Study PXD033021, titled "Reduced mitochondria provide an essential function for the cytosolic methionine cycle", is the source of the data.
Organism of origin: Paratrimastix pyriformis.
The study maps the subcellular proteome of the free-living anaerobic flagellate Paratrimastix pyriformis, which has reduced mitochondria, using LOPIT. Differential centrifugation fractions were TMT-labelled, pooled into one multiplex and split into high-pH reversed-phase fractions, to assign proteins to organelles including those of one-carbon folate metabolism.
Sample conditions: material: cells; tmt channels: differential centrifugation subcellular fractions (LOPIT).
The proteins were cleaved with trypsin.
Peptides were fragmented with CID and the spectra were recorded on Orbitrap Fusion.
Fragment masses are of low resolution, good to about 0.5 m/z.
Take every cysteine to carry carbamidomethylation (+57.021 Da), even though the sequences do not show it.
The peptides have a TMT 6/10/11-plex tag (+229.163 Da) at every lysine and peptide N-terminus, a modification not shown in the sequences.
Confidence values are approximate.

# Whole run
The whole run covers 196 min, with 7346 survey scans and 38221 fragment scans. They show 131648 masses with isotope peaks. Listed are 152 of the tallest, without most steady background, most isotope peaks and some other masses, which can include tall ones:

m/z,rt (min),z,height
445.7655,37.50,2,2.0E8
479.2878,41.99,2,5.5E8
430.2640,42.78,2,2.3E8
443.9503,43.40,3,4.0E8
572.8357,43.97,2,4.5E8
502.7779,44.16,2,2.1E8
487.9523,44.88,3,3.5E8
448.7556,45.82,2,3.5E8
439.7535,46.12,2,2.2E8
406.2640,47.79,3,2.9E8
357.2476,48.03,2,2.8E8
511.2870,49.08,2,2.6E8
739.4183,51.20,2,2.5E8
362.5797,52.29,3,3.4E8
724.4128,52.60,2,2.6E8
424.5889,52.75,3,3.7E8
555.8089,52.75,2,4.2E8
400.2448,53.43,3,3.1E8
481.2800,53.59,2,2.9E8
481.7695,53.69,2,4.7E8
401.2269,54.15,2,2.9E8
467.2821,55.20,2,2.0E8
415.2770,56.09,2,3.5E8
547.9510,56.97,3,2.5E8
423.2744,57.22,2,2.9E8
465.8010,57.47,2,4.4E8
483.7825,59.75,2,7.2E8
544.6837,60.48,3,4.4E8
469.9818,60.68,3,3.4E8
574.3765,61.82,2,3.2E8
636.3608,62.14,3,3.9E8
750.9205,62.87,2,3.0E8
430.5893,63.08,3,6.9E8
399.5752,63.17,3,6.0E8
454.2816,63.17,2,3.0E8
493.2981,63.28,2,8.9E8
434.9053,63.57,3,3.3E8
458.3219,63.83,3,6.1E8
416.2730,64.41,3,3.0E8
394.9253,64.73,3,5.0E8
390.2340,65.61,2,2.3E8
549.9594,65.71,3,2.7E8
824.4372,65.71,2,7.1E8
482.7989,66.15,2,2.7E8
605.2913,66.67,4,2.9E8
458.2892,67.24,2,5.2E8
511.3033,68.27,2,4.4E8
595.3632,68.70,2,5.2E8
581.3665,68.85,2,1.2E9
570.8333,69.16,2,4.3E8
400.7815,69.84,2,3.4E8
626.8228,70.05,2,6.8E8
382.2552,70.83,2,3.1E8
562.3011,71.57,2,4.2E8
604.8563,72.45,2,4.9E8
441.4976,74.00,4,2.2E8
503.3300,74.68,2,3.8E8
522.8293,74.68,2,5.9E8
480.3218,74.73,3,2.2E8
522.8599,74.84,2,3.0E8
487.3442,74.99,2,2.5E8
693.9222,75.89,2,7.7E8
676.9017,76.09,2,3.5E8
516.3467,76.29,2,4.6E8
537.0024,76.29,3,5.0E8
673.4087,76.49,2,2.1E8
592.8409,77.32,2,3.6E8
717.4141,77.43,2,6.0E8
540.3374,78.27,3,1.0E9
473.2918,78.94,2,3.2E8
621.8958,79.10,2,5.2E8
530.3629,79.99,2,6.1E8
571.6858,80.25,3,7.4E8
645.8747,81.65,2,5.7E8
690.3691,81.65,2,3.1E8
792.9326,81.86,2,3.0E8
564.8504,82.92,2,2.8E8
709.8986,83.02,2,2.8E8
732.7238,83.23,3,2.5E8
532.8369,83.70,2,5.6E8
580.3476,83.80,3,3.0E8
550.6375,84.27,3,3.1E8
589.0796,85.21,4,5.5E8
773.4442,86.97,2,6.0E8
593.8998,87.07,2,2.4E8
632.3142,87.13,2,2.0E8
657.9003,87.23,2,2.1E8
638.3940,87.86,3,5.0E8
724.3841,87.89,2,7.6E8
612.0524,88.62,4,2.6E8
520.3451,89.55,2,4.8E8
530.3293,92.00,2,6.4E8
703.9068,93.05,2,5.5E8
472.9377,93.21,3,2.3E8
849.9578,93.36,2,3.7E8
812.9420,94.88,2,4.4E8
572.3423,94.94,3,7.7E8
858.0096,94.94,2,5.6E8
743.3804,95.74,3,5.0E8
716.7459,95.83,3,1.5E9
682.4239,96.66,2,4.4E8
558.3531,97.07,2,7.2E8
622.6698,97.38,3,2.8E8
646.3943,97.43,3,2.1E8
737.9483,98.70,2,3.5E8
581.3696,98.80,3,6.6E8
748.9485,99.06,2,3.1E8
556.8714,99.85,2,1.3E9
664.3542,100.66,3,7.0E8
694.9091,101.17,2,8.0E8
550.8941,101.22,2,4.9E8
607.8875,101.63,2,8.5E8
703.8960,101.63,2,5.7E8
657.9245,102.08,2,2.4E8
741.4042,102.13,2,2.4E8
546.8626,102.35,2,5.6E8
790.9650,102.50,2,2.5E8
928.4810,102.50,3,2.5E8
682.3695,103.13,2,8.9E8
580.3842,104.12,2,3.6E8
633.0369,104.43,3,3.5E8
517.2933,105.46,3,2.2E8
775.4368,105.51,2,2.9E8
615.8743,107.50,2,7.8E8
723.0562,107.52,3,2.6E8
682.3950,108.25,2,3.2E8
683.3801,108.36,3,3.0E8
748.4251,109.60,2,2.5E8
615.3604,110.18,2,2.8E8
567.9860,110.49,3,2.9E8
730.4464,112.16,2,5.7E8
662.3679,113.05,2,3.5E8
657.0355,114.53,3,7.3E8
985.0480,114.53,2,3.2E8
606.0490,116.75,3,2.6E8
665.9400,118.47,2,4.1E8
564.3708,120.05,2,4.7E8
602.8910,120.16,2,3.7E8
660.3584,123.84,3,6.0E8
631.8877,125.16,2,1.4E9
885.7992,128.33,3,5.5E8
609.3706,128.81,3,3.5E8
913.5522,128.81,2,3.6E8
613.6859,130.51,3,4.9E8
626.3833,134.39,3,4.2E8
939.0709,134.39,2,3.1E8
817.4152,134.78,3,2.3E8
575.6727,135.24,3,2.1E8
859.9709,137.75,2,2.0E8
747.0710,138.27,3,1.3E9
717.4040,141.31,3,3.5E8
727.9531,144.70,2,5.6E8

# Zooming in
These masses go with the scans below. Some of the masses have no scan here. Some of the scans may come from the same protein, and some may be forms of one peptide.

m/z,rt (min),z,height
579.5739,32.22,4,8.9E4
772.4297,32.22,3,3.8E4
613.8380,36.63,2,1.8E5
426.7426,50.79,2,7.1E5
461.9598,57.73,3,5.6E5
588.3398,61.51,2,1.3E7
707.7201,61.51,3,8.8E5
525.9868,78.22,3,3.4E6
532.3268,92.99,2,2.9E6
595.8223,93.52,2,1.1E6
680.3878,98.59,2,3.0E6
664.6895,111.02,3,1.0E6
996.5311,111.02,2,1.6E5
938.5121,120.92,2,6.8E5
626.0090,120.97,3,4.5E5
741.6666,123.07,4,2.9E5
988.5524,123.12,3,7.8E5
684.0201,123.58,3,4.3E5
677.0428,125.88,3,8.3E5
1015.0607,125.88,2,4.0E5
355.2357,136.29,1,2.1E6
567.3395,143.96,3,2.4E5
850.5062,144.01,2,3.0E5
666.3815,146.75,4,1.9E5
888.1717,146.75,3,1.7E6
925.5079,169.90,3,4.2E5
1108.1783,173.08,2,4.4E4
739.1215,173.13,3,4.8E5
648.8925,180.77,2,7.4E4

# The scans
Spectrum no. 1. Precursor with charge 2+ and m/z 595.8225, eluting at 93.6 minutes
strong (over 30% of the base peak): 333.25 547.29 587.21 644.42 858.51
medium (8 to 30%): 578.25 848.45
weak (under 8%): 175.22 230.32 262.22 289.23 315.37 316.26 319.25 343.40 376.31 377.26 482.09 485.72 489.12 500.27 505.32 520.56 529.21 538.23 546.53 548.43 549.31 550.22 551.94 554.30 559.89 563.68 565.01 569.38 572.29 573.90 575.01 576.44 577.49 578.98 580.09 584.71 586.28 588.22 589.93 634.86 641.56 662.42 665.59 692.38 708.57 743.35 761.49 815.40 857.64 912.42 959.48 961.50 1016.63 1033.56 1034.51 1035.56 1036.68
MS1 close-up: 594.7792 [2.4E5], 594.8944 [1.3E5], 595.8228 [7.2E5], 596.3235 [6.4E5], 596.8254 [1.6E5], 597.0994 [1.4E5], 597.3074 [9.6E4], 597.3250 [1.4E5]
Sequence: LWDVDTGR
Confidence: 99%
Protein: Dynein assembly factor with WDR repeat domains 1 (PAPYR_5418, A0ABQ8UNJ3)
What each peak is: y1 (175.22), y3 (333.25), y5 (547.29), y6 (662.42), y7 (848.45), b1 (343.40), b3 (644.42), b5 (858.51), b6 (959.48), b7 (1016.63), prec-H2O 2+ (587.21), y5 13C (548.43)

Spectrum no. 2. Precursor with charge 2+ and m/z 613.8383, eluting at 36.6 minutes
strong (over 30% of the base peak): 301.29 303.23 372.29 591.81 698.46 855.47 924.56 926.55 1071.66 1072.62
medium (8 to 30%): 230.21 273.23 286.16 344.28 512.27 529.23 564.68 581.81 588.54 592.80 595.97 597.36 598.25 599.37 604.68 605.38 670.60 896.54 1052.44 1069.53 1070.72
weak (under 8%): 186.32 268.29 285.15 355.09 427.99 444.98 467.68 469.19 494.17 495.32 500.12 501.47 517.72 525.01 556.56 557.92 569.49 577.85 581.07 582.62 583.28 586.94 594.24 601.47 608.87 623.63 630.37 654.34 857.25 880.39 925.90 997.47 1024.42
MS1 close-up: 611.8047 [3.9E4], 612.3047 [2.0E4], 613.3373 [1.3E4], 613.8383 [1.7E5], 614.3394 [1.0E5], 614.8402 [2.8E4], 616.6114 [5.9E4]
Sequence: AAPQTPEQR
Confidence: 99%
Protein: SET and MYND domain-containing protein (PAPYR_5895, A0ABQ8UGG0)
What each peak is: y2 (303.23), y4 (529.23), y5 (630.37), y7 (855.47), y8 (926.55), b1 (301.29), b2 (372.29), b4 (597.36), b5 (698.46), b7 (924.56), y2-H2O (285.15), y2-NH3 (286.16), y4-NH3 (512.27), a1 (273.23), a2 (344.28), a4 (569.49), a7 (896.54)

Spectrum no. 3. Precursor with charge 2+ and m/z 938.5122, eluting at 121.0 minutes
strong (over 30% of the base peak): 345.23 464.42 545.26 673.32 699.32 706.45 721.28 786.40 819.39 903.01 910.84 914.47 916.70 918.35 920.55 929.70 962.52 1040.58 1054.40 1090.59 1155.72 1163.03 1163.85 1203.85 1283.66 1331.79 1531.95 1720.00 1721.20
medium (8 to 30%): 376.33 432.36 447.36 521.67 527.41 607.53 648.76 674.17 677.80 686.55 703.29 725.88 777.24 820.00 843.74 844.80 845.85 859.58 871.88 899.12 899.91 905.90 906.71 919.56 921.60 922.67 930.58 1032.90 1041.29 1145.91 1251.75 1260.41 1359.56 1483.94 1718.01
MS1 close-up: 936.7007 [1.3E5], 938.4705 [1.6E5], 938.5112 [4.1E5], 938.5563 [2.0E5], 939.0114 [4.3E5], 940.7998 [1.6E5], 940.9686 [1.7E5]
Sequence: DSLQIQQIQEAFAR
Confidence: 99%
Protein: Calponin-homology (CH) domain-containing protein (PAPYR_7456, A0ABQ8UIQ5)
What each peak is: y4 (464.42), y6 (721.28), y8 (962.52), y9 (1090.59), y10 (1203.85), y11 (1331.79), y13 (1531.95), b1 (345.23), b2 (432.36), b3 (545.26), b4 (673.32), b5 (786.40), b6 (914.47), b8 (1155.72), b9 (1283.66), b11 (1483.94), y3-NH3 (376.33), y4-NH3 (447.36), y6-H2O (703.29), b3-H2O (527.41), prec-H2O 2+ (929.70), b4 13C (674.17)

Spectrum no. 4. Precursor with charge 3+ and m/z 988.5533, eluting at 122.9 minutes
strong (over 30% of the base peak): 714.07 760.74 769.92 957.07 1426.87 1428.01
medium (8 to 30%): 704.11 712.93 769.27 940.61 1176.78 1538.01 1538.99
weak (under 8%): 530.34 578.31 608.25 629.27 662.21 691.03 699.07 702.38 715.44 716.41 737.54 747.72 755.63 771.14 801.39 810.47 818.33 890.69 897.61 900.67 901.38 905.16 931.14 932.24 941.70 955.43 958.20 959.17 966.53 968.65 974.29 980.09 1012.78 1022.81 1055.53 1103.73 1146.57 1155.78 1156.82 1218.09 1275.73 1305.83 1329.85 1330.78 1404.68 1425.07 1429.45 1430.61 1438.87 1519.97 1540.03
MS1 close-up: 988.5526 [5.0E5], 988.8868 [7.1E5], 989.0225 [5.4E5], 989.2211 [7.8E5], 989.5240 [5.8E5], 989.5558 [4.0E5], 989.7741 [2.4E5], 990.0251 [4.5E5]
Sequence: ERLPETVTPATLPPEYPTIVGLGQR
Confidence: 99%
Protein: Ubiquitin-like domain-containing protein (PAPYR_9788, A0ABQ8U7K2)
What each peak is: y5 (530.34), y9 (940.61), y10 (1103.73), y12 (1329.85), y13 (1426.87), y13 2+ (714.07), y17 2+ (905.16), b8 (1155.78), b11 (1425.07), b11 2+ (712.93), b12 (1538.01), b12 2+ (769.92), b15 2+ (931.14), b16 2+ (1012.78), b10-H2O (1305.83), b11-H2O 2+ (704.11), b12-H2O (1519.97), b12-H2O 2+ (760.74), y9 13C (941.70), b8 13C (1156.82), y13 13C (1428.01), b12 13C (1538.99)

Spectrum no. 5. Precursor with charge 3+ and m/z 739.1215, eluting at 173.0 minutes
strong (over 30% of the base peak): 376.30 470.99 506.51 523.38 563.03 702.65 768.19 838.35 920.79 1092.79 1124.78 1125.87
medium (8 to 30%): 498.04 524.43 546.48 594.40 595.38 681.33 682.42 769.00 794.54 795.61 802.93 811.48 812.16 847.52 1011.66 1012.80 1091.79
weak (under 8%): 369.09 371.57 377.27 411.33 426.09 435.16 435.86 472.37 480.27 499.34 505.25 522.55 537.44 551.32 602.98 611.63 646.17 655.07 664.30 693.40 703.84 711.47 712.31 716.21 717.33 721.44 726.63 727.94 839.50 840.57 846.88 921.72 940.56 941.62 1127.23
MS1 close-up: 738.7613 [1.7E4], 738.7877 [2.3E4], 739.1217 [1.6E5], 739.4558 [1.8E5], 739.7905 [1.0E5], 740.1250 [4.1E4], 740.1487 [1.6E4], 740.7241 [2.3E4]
Sequence: VLELGAGAALPSLISAFK
Confidence: 99%
Protein: Nicotinamide nmethyltransferase (PAPYR_5036, A0ABQ8UNT9)
What each peak is: y1 (376.30), y2 (523.38), y3 (594.40), y4 (681.33), y5 (794.54), y8 (1091.79), y8 2+ (546.48), y12 2+ (702.65), b8 (940.56), b8 2+ (470.99), b9 (1011.66), b9 2+ (506.51), b10 (1124.78), b10 2+ (563.03), b12 2+ (655.07), b13 2+ (711.47), b14 2+ (768.19), b15 2+ (811.48), b17 2+ (920.79), y1 13C (377.27), y2 13C (524.43), y3 13C (595.38), y4 13C (682.42), y5 13C (795.61)

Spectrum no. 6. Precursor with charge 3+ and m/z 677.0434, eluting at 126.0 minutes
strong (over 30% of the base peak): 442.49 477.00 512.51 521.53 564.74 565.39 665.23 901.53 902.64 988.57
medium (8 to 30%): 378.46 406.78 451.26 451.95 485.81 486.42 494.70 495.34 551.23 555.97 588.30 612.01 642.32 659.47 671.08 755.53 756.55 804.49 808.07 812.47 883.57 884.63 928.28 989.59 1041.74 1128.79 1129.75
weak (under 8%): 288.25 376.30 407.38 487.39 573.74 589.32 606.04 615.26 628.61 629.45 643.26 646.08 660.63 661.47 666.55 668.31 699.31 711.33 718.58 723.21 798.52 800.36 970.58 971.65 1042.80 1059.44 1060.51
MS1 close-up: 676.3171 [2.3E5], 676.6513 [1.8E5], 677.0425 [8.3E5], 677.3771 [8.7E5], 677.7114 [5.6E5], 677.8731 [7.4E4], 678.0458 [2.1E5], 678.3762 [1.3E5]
Sequence: LDALLGASASPSETAQLR
Confidence: 99%
Protein: NAD-dependent protein deacetylase Sirt2 (PAPYR_1070, A0ABQ8UTH4)
What each peak is: y2 (288.25), y5 (588.30), y7 (804.49), y8 (901.53), y8 2+ (451.26), y9 (988.57), y9 2+ (494.70), y10 (1059.44), b4 (642.32), b5 (755.53), b5 2+ (378.46), b6 (812.47), b7 (883.57), b7 2+ (442.49), b8 (970.58), b9 (1041.74), b9 2+ (521.53), b10 (1128.79), b10 2+ (564.74), b17 2+ (928.28), b9-H2O 2+ (512.51), b10-H2O 2+ (555.97), b15-H2O 2+ (798.52), y9-H2O 2+ or b8 2+ (485.81), prec-H2O 3+ (671.08), b4 13C (643.26), b5 13C (756.55), b7 13C (884.63), y8 13C (902.64), b8 13C (971.65), y9 13C (989.59), b9 13C (1042.80)

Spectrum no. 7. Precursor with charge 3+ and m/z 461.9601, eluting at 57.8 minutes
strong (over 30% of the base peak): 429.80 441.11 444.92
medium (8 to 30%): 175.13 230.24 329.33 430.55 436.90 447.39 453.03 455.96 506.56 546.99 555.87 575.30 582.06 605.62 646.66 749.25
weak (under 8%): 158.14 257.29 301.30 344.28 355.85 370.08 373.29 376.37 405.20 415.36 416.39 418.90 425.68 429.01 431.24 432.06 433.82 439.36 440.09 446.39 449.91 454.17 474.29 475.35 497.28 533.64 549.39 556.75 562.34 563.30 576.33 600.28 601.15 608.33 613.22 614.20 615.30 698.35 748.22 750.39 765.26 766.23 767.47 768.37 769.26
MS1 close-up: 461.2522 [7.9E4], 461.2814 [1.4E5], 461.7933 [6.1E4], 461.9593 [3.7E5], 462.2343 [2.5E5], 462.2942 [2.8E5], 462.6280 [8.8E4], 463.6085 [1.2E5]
Sequence: RPAALATTVVR
Confidence: 98%
Protein: Ubiquitin-like domain-containing protein (PAPYR_9788, A0ABQ8U7K2)
What each peak is: y1 (175.13), y3 (373.29), y4 (474.29), y5 (575.30), b7 2+ (455.96), b8 2+ (506.56), b9 2+ (555.87), b10 2+ (605.62), b9-H2O 2+ (546.99)

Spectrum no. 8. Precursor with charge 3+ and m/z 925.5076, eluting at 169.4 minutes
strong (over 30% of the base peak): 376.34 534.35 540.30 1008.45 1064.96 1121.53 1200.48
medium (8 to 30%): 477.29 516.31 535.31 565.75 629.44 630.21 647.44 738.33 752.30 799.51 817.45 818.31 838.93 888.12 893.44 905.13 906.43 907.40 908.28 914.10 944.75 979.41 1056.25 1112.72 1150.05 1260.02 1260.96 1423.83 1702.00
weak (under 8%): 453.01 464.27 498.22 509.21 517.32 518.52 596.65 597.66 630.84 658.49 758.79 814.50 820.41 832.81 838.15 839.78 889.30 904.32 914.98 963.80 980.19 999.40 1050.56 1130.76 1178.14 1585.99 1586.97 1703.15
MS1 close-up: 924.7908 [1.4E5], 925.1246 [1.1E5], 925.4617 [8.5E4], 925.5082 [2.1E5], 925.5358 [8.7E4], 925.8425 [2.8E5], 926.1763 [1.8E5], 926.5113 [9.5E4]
Sequence: YFPPGIILEYYDEQGLLGTK
Confidence: 99%
Protein: Dynein assembly factor with WDR repeat domains 1 (PAPYR_5418, A0ABQ8UNJ3)
What each peak is: y1 (376.34), y2 (477.29), y3 (534.35), y4 (647.44), y6 (817.45), b2 (540.30), b8 (1130.76), b11 (1585.99), b14 2+ (979.41), b15 2+ (1008.45), b16 2+ (1064.96), b17 2+ (1121.53), b18 2+ (1150.05), b19 2+ (1200.48), y3-H2O (516.31), y4-H2O (629.44), y6-H2O (799.51), b8-H2O (1112.72), b13-H2O 2+ (906.43), y3 13C (535.31), y6 13C (818.31), b11 13C (1586.97)

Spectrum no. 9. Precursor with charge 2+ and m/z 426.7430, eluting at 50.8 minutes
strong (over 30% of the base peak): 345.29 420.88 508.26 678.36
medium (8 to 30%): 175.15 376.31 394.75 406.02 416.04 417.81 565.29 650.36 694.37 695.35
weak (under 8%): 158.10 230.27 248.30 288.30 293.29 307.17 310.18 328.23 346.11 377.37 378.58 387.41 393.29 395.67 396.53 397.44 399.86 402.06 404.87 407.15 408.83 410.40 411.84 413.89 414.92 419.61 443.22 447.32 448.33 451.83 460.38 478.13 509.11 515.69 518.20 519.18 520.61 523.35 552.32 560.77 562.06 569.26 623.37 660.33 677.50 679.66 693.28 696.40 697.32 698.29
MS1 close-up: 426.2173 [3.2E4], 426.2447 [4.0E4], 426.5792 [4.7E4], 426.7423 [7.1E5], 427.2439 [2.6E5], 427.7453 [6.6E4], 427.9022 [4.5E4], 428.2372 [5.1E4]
Sequence: no peptide assigned

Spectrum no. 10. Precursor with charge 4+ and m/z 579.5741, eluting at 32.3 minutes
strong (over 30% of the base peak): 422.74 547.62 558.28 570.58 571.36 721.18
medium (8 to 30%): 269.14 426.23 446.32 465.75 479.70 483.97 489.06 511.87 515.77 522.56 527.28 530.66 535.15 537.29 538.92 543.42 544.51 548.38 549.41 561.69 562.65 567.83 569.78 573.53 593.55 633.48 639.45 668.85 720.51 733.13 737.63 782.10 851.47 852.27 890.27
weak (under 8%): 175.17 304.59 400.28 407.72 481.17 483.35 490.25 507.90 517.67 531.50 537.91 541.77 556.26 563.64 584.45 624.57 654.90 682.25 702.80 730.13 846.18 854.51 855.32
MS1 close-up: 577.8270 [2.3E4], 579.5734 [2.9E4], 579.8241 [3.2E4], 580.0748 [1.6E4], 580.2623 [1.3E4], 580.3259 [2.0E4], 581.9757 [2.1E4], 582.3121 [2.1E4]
Sequence: RAPGAKPEAQGGEAHQPR
Confidence: 99%
Protein: Uncharacterized protein (PAPYR_1960, A0ABQ8UQF6)
What each peak is: y1 (175.17), y3 (400.28), y4 (537.29), y8 (851.47), b9 2+ (668.85), b10 2+ (733.13), b12 3+ (527.28), b13 2+ (854.51), b14 2+ (890.27), y8 2+ or y12 3+ (426.23)

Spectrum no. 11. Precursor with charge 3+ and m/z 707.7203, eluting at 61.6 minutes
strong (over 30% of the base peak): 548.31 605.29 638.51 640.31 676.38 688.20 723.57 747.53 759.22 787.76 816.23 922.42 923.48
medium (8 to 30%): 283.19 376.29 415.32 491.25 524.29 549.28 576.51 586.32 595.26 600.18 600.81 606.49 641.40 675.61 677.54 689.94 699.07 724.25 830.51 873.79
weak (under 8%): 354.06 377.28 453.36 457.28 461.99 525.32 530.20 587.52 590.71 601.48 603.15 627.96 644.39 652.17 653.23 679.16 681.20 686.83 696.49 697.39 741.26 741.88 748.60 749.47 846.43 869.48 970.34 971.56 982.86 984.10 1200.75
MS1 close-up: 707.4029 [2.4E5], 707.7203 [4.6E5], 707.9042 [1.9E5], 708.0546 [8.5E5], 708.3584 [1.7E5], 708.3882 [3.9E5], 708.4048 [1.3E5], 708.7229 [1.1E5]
Sequence: GQPQPGQPGQAVAAGGDK
Confidence: 99%
Protein: SET and MYND domain-containing protein (PAPYR_5895, A0ABQ8UGG0)
What each peak is: y1 (376.29), y2 (491.25), y3 (548.31), y4 (605.29), y5 (676.38), y6 (747.53), y7 (846.43), y11 2+ (600.81), y14 2+ (741.88), b2 (415.32), b4 (640.31), b7 (922.42), b11 2+ (638.51), b12 2+ (688.20), b13 2+ (723.57), b14 2+ (759.22), b15 2+ (787.76), b16 2+ (816.23), b17 2+ (873.79), y1 13C (377.28), y3 13C (549.28), b4 13C (641.40), y5 13C (677.54), y6 13C (748.60), b7 13C (923.48)

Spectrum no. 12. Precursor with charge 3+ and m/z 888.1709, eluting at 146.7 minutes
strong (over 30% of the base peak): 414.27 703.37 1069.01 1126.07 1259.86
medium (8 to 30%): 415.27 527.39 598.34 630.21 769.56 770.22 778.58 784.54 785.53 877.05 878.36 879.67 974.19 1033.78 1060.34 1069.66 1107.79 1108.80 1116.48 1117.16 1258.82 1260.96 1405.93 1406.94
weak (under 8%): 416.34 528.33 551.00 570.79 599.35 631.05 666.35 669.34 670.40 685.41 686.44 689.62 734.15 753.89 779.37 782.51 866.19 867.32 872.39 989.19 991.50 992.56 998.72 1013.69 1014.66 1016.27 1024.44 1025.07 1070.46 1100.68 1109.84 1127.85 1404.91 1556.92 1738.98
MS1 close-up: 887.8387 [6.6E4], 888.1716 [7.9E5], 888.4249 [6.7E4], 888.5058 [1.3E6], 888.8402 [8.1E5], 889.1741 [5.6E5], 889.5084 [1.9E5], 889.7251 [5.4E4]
Sequence: LQTLVTQSGTPEAPLDLAALPAAR
Confidence: 99%
Protein: Uncharacterized protein (PAPYR_6597, A0ABQ8UKG7)
What each peak is: y4 (414.27), y5 (527.39), y6 (598.34), y7 (669.34), y8 (782.51), y11 (1107.79), y14 (1404.91), y14 2+ (703.37), b4 (685.41), b5 (784.54), b7 (1013.69), b8 (1100.68), b10 (1258.82), b13 2+ (778.58), b19 2+ (1069.01), y10-H2O (992.56), b12-H2O 2+ (734.15), b13-H2O 2+ (769.56), y4 13C (415.27), y5 13C (528.33), y6 13C (599.35)

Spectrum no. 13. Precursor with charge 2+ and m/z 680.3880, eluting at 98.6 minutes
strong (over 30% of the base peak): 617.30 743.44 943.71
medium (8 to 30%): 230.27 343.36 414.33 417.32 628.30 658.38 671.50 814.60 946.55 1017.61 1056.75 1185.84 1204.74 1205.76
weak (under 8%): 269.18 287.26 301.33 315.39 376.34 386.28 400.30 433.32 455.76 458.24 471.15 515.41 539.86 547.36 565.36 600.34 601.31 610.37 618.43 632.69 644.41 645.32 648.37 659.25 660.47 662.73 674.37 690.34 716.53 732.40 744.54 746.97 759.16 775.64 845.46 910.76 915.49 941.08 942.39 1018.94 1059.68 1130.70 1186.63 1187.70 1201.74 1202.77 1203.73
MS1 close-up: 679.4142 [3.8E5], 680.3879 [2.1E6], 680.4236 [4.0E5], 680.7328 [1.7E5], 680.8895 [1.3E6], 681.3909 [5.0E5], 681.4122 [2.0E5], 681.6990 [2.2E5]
Sequence: LATLDAEIER
Confidence: 99%
Protein: SET and MYND domain-containing protein (PAPYR_5895, A0ABQ8UGG0)
What each peak is: y3 (417.32), y5 (617.30), y6 (732.40), y7 (845.46), y8 (946.55), y9 (1017.61), b1 (343.36), b2 (414.33), b3 (515.41), b4 (628.30), b5 (743.44), b6 (814.60), b7 (943.71), b8 (1056.75), b9 (1185.84), y2-NH3 (287.26), y3-NH3 (400.30), y5-NH3 (600.34), a1 (315.39), a2 (386.28), prec-H2O 2+ (671.50), y5 13C (618.43), b5 13C (744.54)

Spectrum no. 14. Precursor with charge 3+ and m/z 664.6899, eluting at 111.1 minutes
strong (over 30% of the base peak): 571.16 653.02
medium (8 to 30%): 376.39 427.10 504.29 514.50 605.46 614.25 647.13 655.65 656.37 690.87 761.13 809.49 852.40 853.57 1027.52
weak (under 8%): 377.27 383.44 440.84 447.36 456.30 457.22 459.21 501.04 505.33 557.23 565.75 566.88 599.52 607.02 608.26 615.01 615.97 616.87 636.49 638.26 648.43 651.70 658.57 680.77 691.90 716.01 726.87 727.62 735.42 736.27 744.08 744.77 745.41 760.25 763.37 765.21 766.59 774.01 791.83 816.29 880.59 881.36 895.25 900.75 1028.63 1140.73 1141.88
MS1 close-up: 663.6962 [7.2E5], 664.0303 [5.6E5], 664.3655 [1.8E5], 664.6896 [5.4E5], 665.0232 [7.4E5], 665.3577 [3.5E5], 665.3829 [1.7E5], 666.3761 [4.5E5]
Sequence: SLASYEFLSTCQK
Confidence: 99%
Protein: Calponin-homology (CH) domain-containing protein (PAPYR_7456, A0ABQ8UIQ5)
What each peak is: y1 (376.39), y2 (504.29), y5 (852.40), y5 2+ (427.10), b6 (880.59), b7 (1027.52), b7 2+ (514.50), b8 (1140.73), b8 2+ (571.16), b9 2+ (614.25), b9-H2O 2+ (605.46), y1 13C (377.27), y2 13C (505.33), b7 13C (1028.63), b8 13C (1141.88)

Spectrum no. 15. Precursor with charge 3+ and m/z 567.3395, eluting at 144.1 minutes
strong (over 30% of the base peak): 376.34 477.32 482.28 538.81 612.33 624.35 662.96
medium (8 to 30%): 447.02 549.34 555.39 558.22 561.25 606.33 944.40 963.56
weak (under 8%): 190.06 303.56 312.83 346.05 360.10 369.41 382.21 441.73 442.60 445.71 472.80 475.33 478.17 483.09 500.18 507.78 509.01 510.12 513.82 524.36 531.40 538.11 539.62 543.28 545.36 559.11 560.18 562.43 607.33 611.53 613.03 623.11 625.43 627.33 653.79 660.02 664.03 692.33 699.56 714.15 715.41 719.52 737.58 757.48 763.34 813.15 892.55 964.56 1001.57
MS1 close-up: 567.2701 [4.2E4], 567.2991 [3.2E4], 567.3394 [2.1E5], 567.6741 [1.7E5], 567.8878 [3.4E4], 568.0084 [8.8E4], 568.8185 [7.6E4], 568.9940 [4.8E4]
Sequence: LVSYAEAIFTK
Confidence: 99%
Protein: Uncharacterized protein (PAPYR_10552, A0ABQ8UCT3)
What each peak is: y1 (376.34), y2 (477.32), y3 (624.35), y4 (737.58), b4 (692.33), b5 (763.34), b6 (892.55), b6 2+ (447.02), b7 (963.56), b7 2+ (482.28), b8 2+ (538.81), b9 2+ (612.33), b10 2+ (662.96), y3-H2O (606.33), y4-H2O (719.52), prec-H2O 3+ (561.25), y2 13C (478.17), y3 13C (625.43), b7 13C (964.56)

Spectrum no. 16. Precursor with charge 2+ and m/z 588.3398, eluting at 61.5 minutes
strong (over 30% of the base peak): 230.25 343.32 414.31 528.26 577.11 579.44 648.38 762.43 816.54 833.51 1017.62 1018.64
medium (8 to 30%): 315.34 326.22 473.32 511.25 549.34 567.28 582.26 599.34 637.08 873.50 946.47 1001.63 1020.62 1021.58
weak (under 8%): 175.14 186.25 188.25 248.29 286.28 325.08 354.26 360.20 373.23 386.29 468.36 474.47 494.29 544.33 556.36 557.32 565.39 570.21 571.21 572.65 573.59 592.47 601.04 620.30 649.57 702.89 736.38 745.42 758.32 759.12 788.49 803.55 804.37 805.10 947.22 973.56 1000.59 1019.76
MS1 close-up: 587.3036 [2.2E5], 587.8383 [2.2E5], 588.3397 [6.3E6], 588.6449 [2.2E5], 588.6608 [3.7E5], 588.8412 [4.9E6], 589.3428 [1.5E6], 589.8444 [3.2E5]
Sequence: LAYAPAGQR
Confidence: 99%
Protein: Ubiquitin-like domain-containing protein (PAPYR_9788, A0ABQ8U7K2)
What each peak is: y1 (175.14), y3 (360.20), y5 (528.26), y6 (599.34), y7 (762.43), y8 (833.51), b1 (343.32), b2 (414.31), b4 (648.38), b6 (816.54), b7 (873.50), b8 (1001.63), y5-NH3 (511.25), y6-NH3 (582.26), a1 (315.34), a2 (386.29), a3 (549.34), a6 (788.49), a8 (973.56), prec-H2O 2+ (579.44), b4 13C (649.57)

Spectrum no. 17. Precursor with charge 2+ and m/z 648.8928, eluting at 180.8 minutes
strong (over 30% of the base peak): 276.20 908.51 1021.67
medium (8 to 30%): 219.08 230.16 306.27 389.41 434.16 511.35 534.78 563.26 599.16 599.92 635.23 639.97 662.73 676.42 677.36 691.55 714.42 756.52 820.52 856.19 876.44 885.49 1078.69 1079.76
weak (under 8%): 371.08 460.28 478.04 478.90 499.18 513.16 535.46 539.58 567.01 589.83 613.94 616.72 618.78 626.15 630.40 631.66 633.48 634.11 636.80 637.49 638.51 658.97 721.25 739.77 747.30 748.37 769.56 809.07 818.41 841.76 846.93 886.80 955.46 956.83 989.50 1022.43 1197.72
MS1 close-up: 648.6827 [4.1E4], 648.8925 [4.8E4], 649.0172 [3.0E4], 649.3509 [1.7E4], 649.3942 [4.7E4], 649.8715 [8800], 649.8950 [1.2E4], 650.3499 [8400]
Sequence: none found

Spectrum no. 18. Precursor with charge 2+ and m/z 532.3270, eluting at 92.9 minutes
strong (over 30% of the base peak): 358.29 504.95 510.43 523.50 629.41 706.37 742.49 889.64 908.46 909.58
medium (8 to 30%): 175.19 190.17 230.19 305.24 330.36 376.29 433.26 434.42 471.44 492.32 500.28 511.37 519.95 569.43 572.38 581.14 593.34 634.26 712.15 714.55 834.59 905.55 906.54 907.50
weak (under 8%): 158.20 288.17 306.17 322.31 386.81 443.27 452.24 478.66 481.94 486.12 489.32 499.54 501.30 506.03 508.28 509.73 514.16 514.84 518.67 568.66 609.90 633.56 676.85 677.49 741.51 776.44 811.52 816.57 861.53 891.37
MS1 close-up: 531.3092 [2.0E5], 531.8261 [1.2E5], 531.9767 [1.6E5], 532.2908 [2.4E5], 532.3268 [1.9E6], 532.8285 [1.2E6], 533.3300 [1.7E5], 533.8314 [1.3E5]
Sequence: QLTGLFR
Confidence: 98%
Protein: Uncharacterized protein (PAPYR_6597, A0ABQ8UKG7)
What each peak is: y1 (175.19), y2 (322.31), y4 (492.32), y5 (593.34), y6 (706.37), b1 (358.29), b2 (471.44), b3 (572.38), b4 (629.41), b5 (742.49), b6 (889.64), y1-NH3 (158.20), y2-NH3 (305.24), a1 (330.36), a2 (443.27), a6 (861.53), prec-H2O 2+ (523.50)

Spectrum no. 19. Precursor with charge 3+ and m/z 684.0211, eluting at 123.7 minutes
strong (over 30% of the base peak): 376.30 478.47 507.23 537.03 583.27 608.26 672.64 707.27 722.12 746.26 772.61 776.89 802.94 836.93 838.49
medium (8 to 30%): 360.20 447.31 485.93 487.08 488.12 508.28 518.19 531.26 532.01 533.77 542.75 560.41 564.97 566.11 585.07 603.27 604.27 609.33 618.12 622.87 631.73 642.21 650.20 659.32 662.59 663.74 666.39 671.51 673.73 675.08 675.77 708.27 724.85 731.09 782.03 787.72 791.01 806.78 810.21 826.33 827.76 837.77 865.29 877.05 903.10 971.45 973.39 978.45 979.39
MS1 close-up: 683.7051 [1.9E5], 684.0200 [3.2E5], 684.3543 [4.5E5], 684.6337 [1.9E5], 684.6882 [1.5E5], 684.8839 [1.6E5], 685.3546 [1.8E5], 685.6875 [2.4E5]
Sequence: DPEAPSFVGDVVTFQGR
Confidence: 90%
Protein: SAM domain-containing protein (PAPYR_1500, A0ABQ8USM0)
What each peak is: y3 (360.20), y4 (507.23), y5 (608.26), y6 (707.27), y9 (978.45), b4 (642.21), b6 (826.33), b7 (973.39), b8 2+ (537.03), b10 2+ (622.87), b11 2+ (672.64), b12 2+ (722.12), b13 2+ (772.61), b14-H2O 2+ (836.93), y4 13C (508.28), y5 13C (609.33)

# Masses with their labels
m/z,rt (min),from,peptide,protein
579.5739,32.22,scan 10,RAPGAKPEAQGGEAHQPR,Uncharacterized protein (A0ABQ8UQF6)
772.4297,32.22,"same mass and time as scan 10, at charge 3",RAPGAKPEAQGGEAHQPR,Uncharacterized protein (A0ABQ8UQF6)
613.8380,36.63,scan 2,AAPQTPEQR,SET and MYND domain-containing protein (A0ABQ8UGG0)
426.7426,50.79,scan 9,unknown,-
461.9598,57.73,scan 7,RPAALATTVVR,Ubiquitin-like domain-containing protein (A0ABQ8U7K2)
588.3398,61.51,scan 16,LAYAPAGQR,Ubiquitin-like domain-containing protein (A0ABQ8U7K2)
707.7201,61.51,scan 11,GQPQPGQPGQAVAAGGDK,SET and MYND domain-containing protein (A0ABQ8UGG0)
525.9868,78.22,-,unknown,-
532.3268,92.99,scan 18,QLTGLFR,Uncharacterized protein (A0ABQ8UKG7)
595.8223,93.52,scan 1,LWDVDTGR,Dynein assembly factor with WDR repeat domains 1 (A0ABQ8UNJ3)
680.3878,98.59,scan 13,LATLDAEIER,SET and MYND domain-containing protein (A0ABQ8UGG0)
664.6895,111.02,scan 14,SLASYEFLSTCQK,Calponin-homology (CH) domain-containing protein (A0ABQ8UIQ5)
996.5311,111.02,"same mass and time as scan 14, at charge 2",SLASYEFLSTCQK,Calponin-homology (CH) domain-containing protein (A0ABQ8UIQ5)
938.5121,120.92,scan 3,DSLQIQQIQEAFAR,Calponin-homology (CH) domain-containing protein (A0ABQ8UIQ5)
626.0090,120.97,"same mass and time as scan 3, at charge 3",DSLQIQQIQEAFAR,Calponin-homology (CH) domain-containing protein (A0ABQ8UIQ5)
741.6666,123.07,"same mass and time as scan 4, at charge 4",ERLPETVTPATLPPEYPTIVGLGQR,Ubiquitin-like domain-containing protein (A0ABQ8U7K2)
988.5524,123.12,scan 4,ERLPETVTPATLPPEYPTIVGLGQR,Ubiquitin-like domain-containing protein (A0ABQ8U7K2)
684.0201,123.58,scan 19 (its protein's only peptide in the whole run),DPEAPSFVGDVVTFQGR,SAM domain-containing protein (A0ABQ8USM0) (rests on one peptide)
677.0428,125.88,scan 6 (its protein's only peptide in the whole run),LDALLGASASPSETAQLR,NAD-dependent protein deacetylase Sirt2 (A0ABQ8UTH4) (rests on one peptide)
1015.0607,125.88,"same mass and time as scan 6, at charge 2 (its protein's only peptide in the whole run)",LDALLGASASPSETAQLR,NAD-dependent protein deacetylase Sirt2 (A0ABQ8UTH4) (rests on one peptide)
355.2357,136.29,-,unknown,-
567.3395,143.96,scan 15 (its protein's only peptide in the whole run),LVSYAEAIFTK,Uncharacterized protein (A0ABQ8UCT3) (rests on one peptide)
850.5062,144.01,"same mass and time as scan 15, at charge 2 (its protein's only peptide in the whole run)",LVSYAEAIFTK,Uncharacterized protein (A0ABQ8UCT3) (rests on one peptide)
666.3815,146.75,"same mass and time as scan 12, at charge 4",LQTLVTQSGTPEAPLDLAALPAAR,Uncharacterized protein (A0ABQ8UKG7)
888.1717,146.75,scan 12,LQTLVTQSGTPEAPLDLAALPAAR,Uncharacterized protein (A0ABQ8UKG7)
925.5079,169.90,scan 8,YFPPGIILEYYDEQGLLGTK,Dynein assembly factor with WDR repeat domains 1 (A0ABQ8UNJ3)
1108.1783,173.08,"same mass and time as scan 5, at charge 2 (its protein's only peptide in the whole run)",VLELGAGAALPSLISAFK,Nicotinamide nmethyltransferase (A0ABQ8UNT9) (rests on one peptide)
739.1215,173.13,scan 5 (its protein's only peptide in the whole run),VLELGAGAALPSLISAFK,Nicotinamide nmethyltransferase (A0ABQ8UNT9) (rests on one peptide)
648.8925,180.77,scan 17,unknown,-

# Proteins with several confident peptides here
- Scans 1 and 8: 2 peptides of Dynein assembly factor with WDR repeat domains 1 (PAPYR_5418, A0ABQ8UNJ3). These scans cover residues 10-29 and 290-297 of its 429 residues.
- Scans 2, 11 and 13: 3 peptides of SET and MYND domain-containing protein (PAPYR_5895, A0ABQ8UGG0). These scans cover residues 1065-1073, 1434-1443 and 1774-1791 of its 1940 residues.
- Scans 3 and 14: 2 peptides of Calponin-homology (CH) domain-containing protein (PAPYR_7456, A0ABQ8UIQ5). These scans cover residues 10-22 and 66-79 of its 363 residues.
- Scans 4, 7 and 16: 3 peptides of Ubiquitin-like domain-containing protein (PAPYR_9788, A0ABQ8U7K2). These scans cover residues 270-280, 325-333 and 519-543 of its 823 residues.
- Scans 12 and 18: 2 peptides of Uncharacterized protein (PAPYR_6597, A0ABQ8UKG7). These scans cover residues 54-60 and 484-507 of its 718 residues.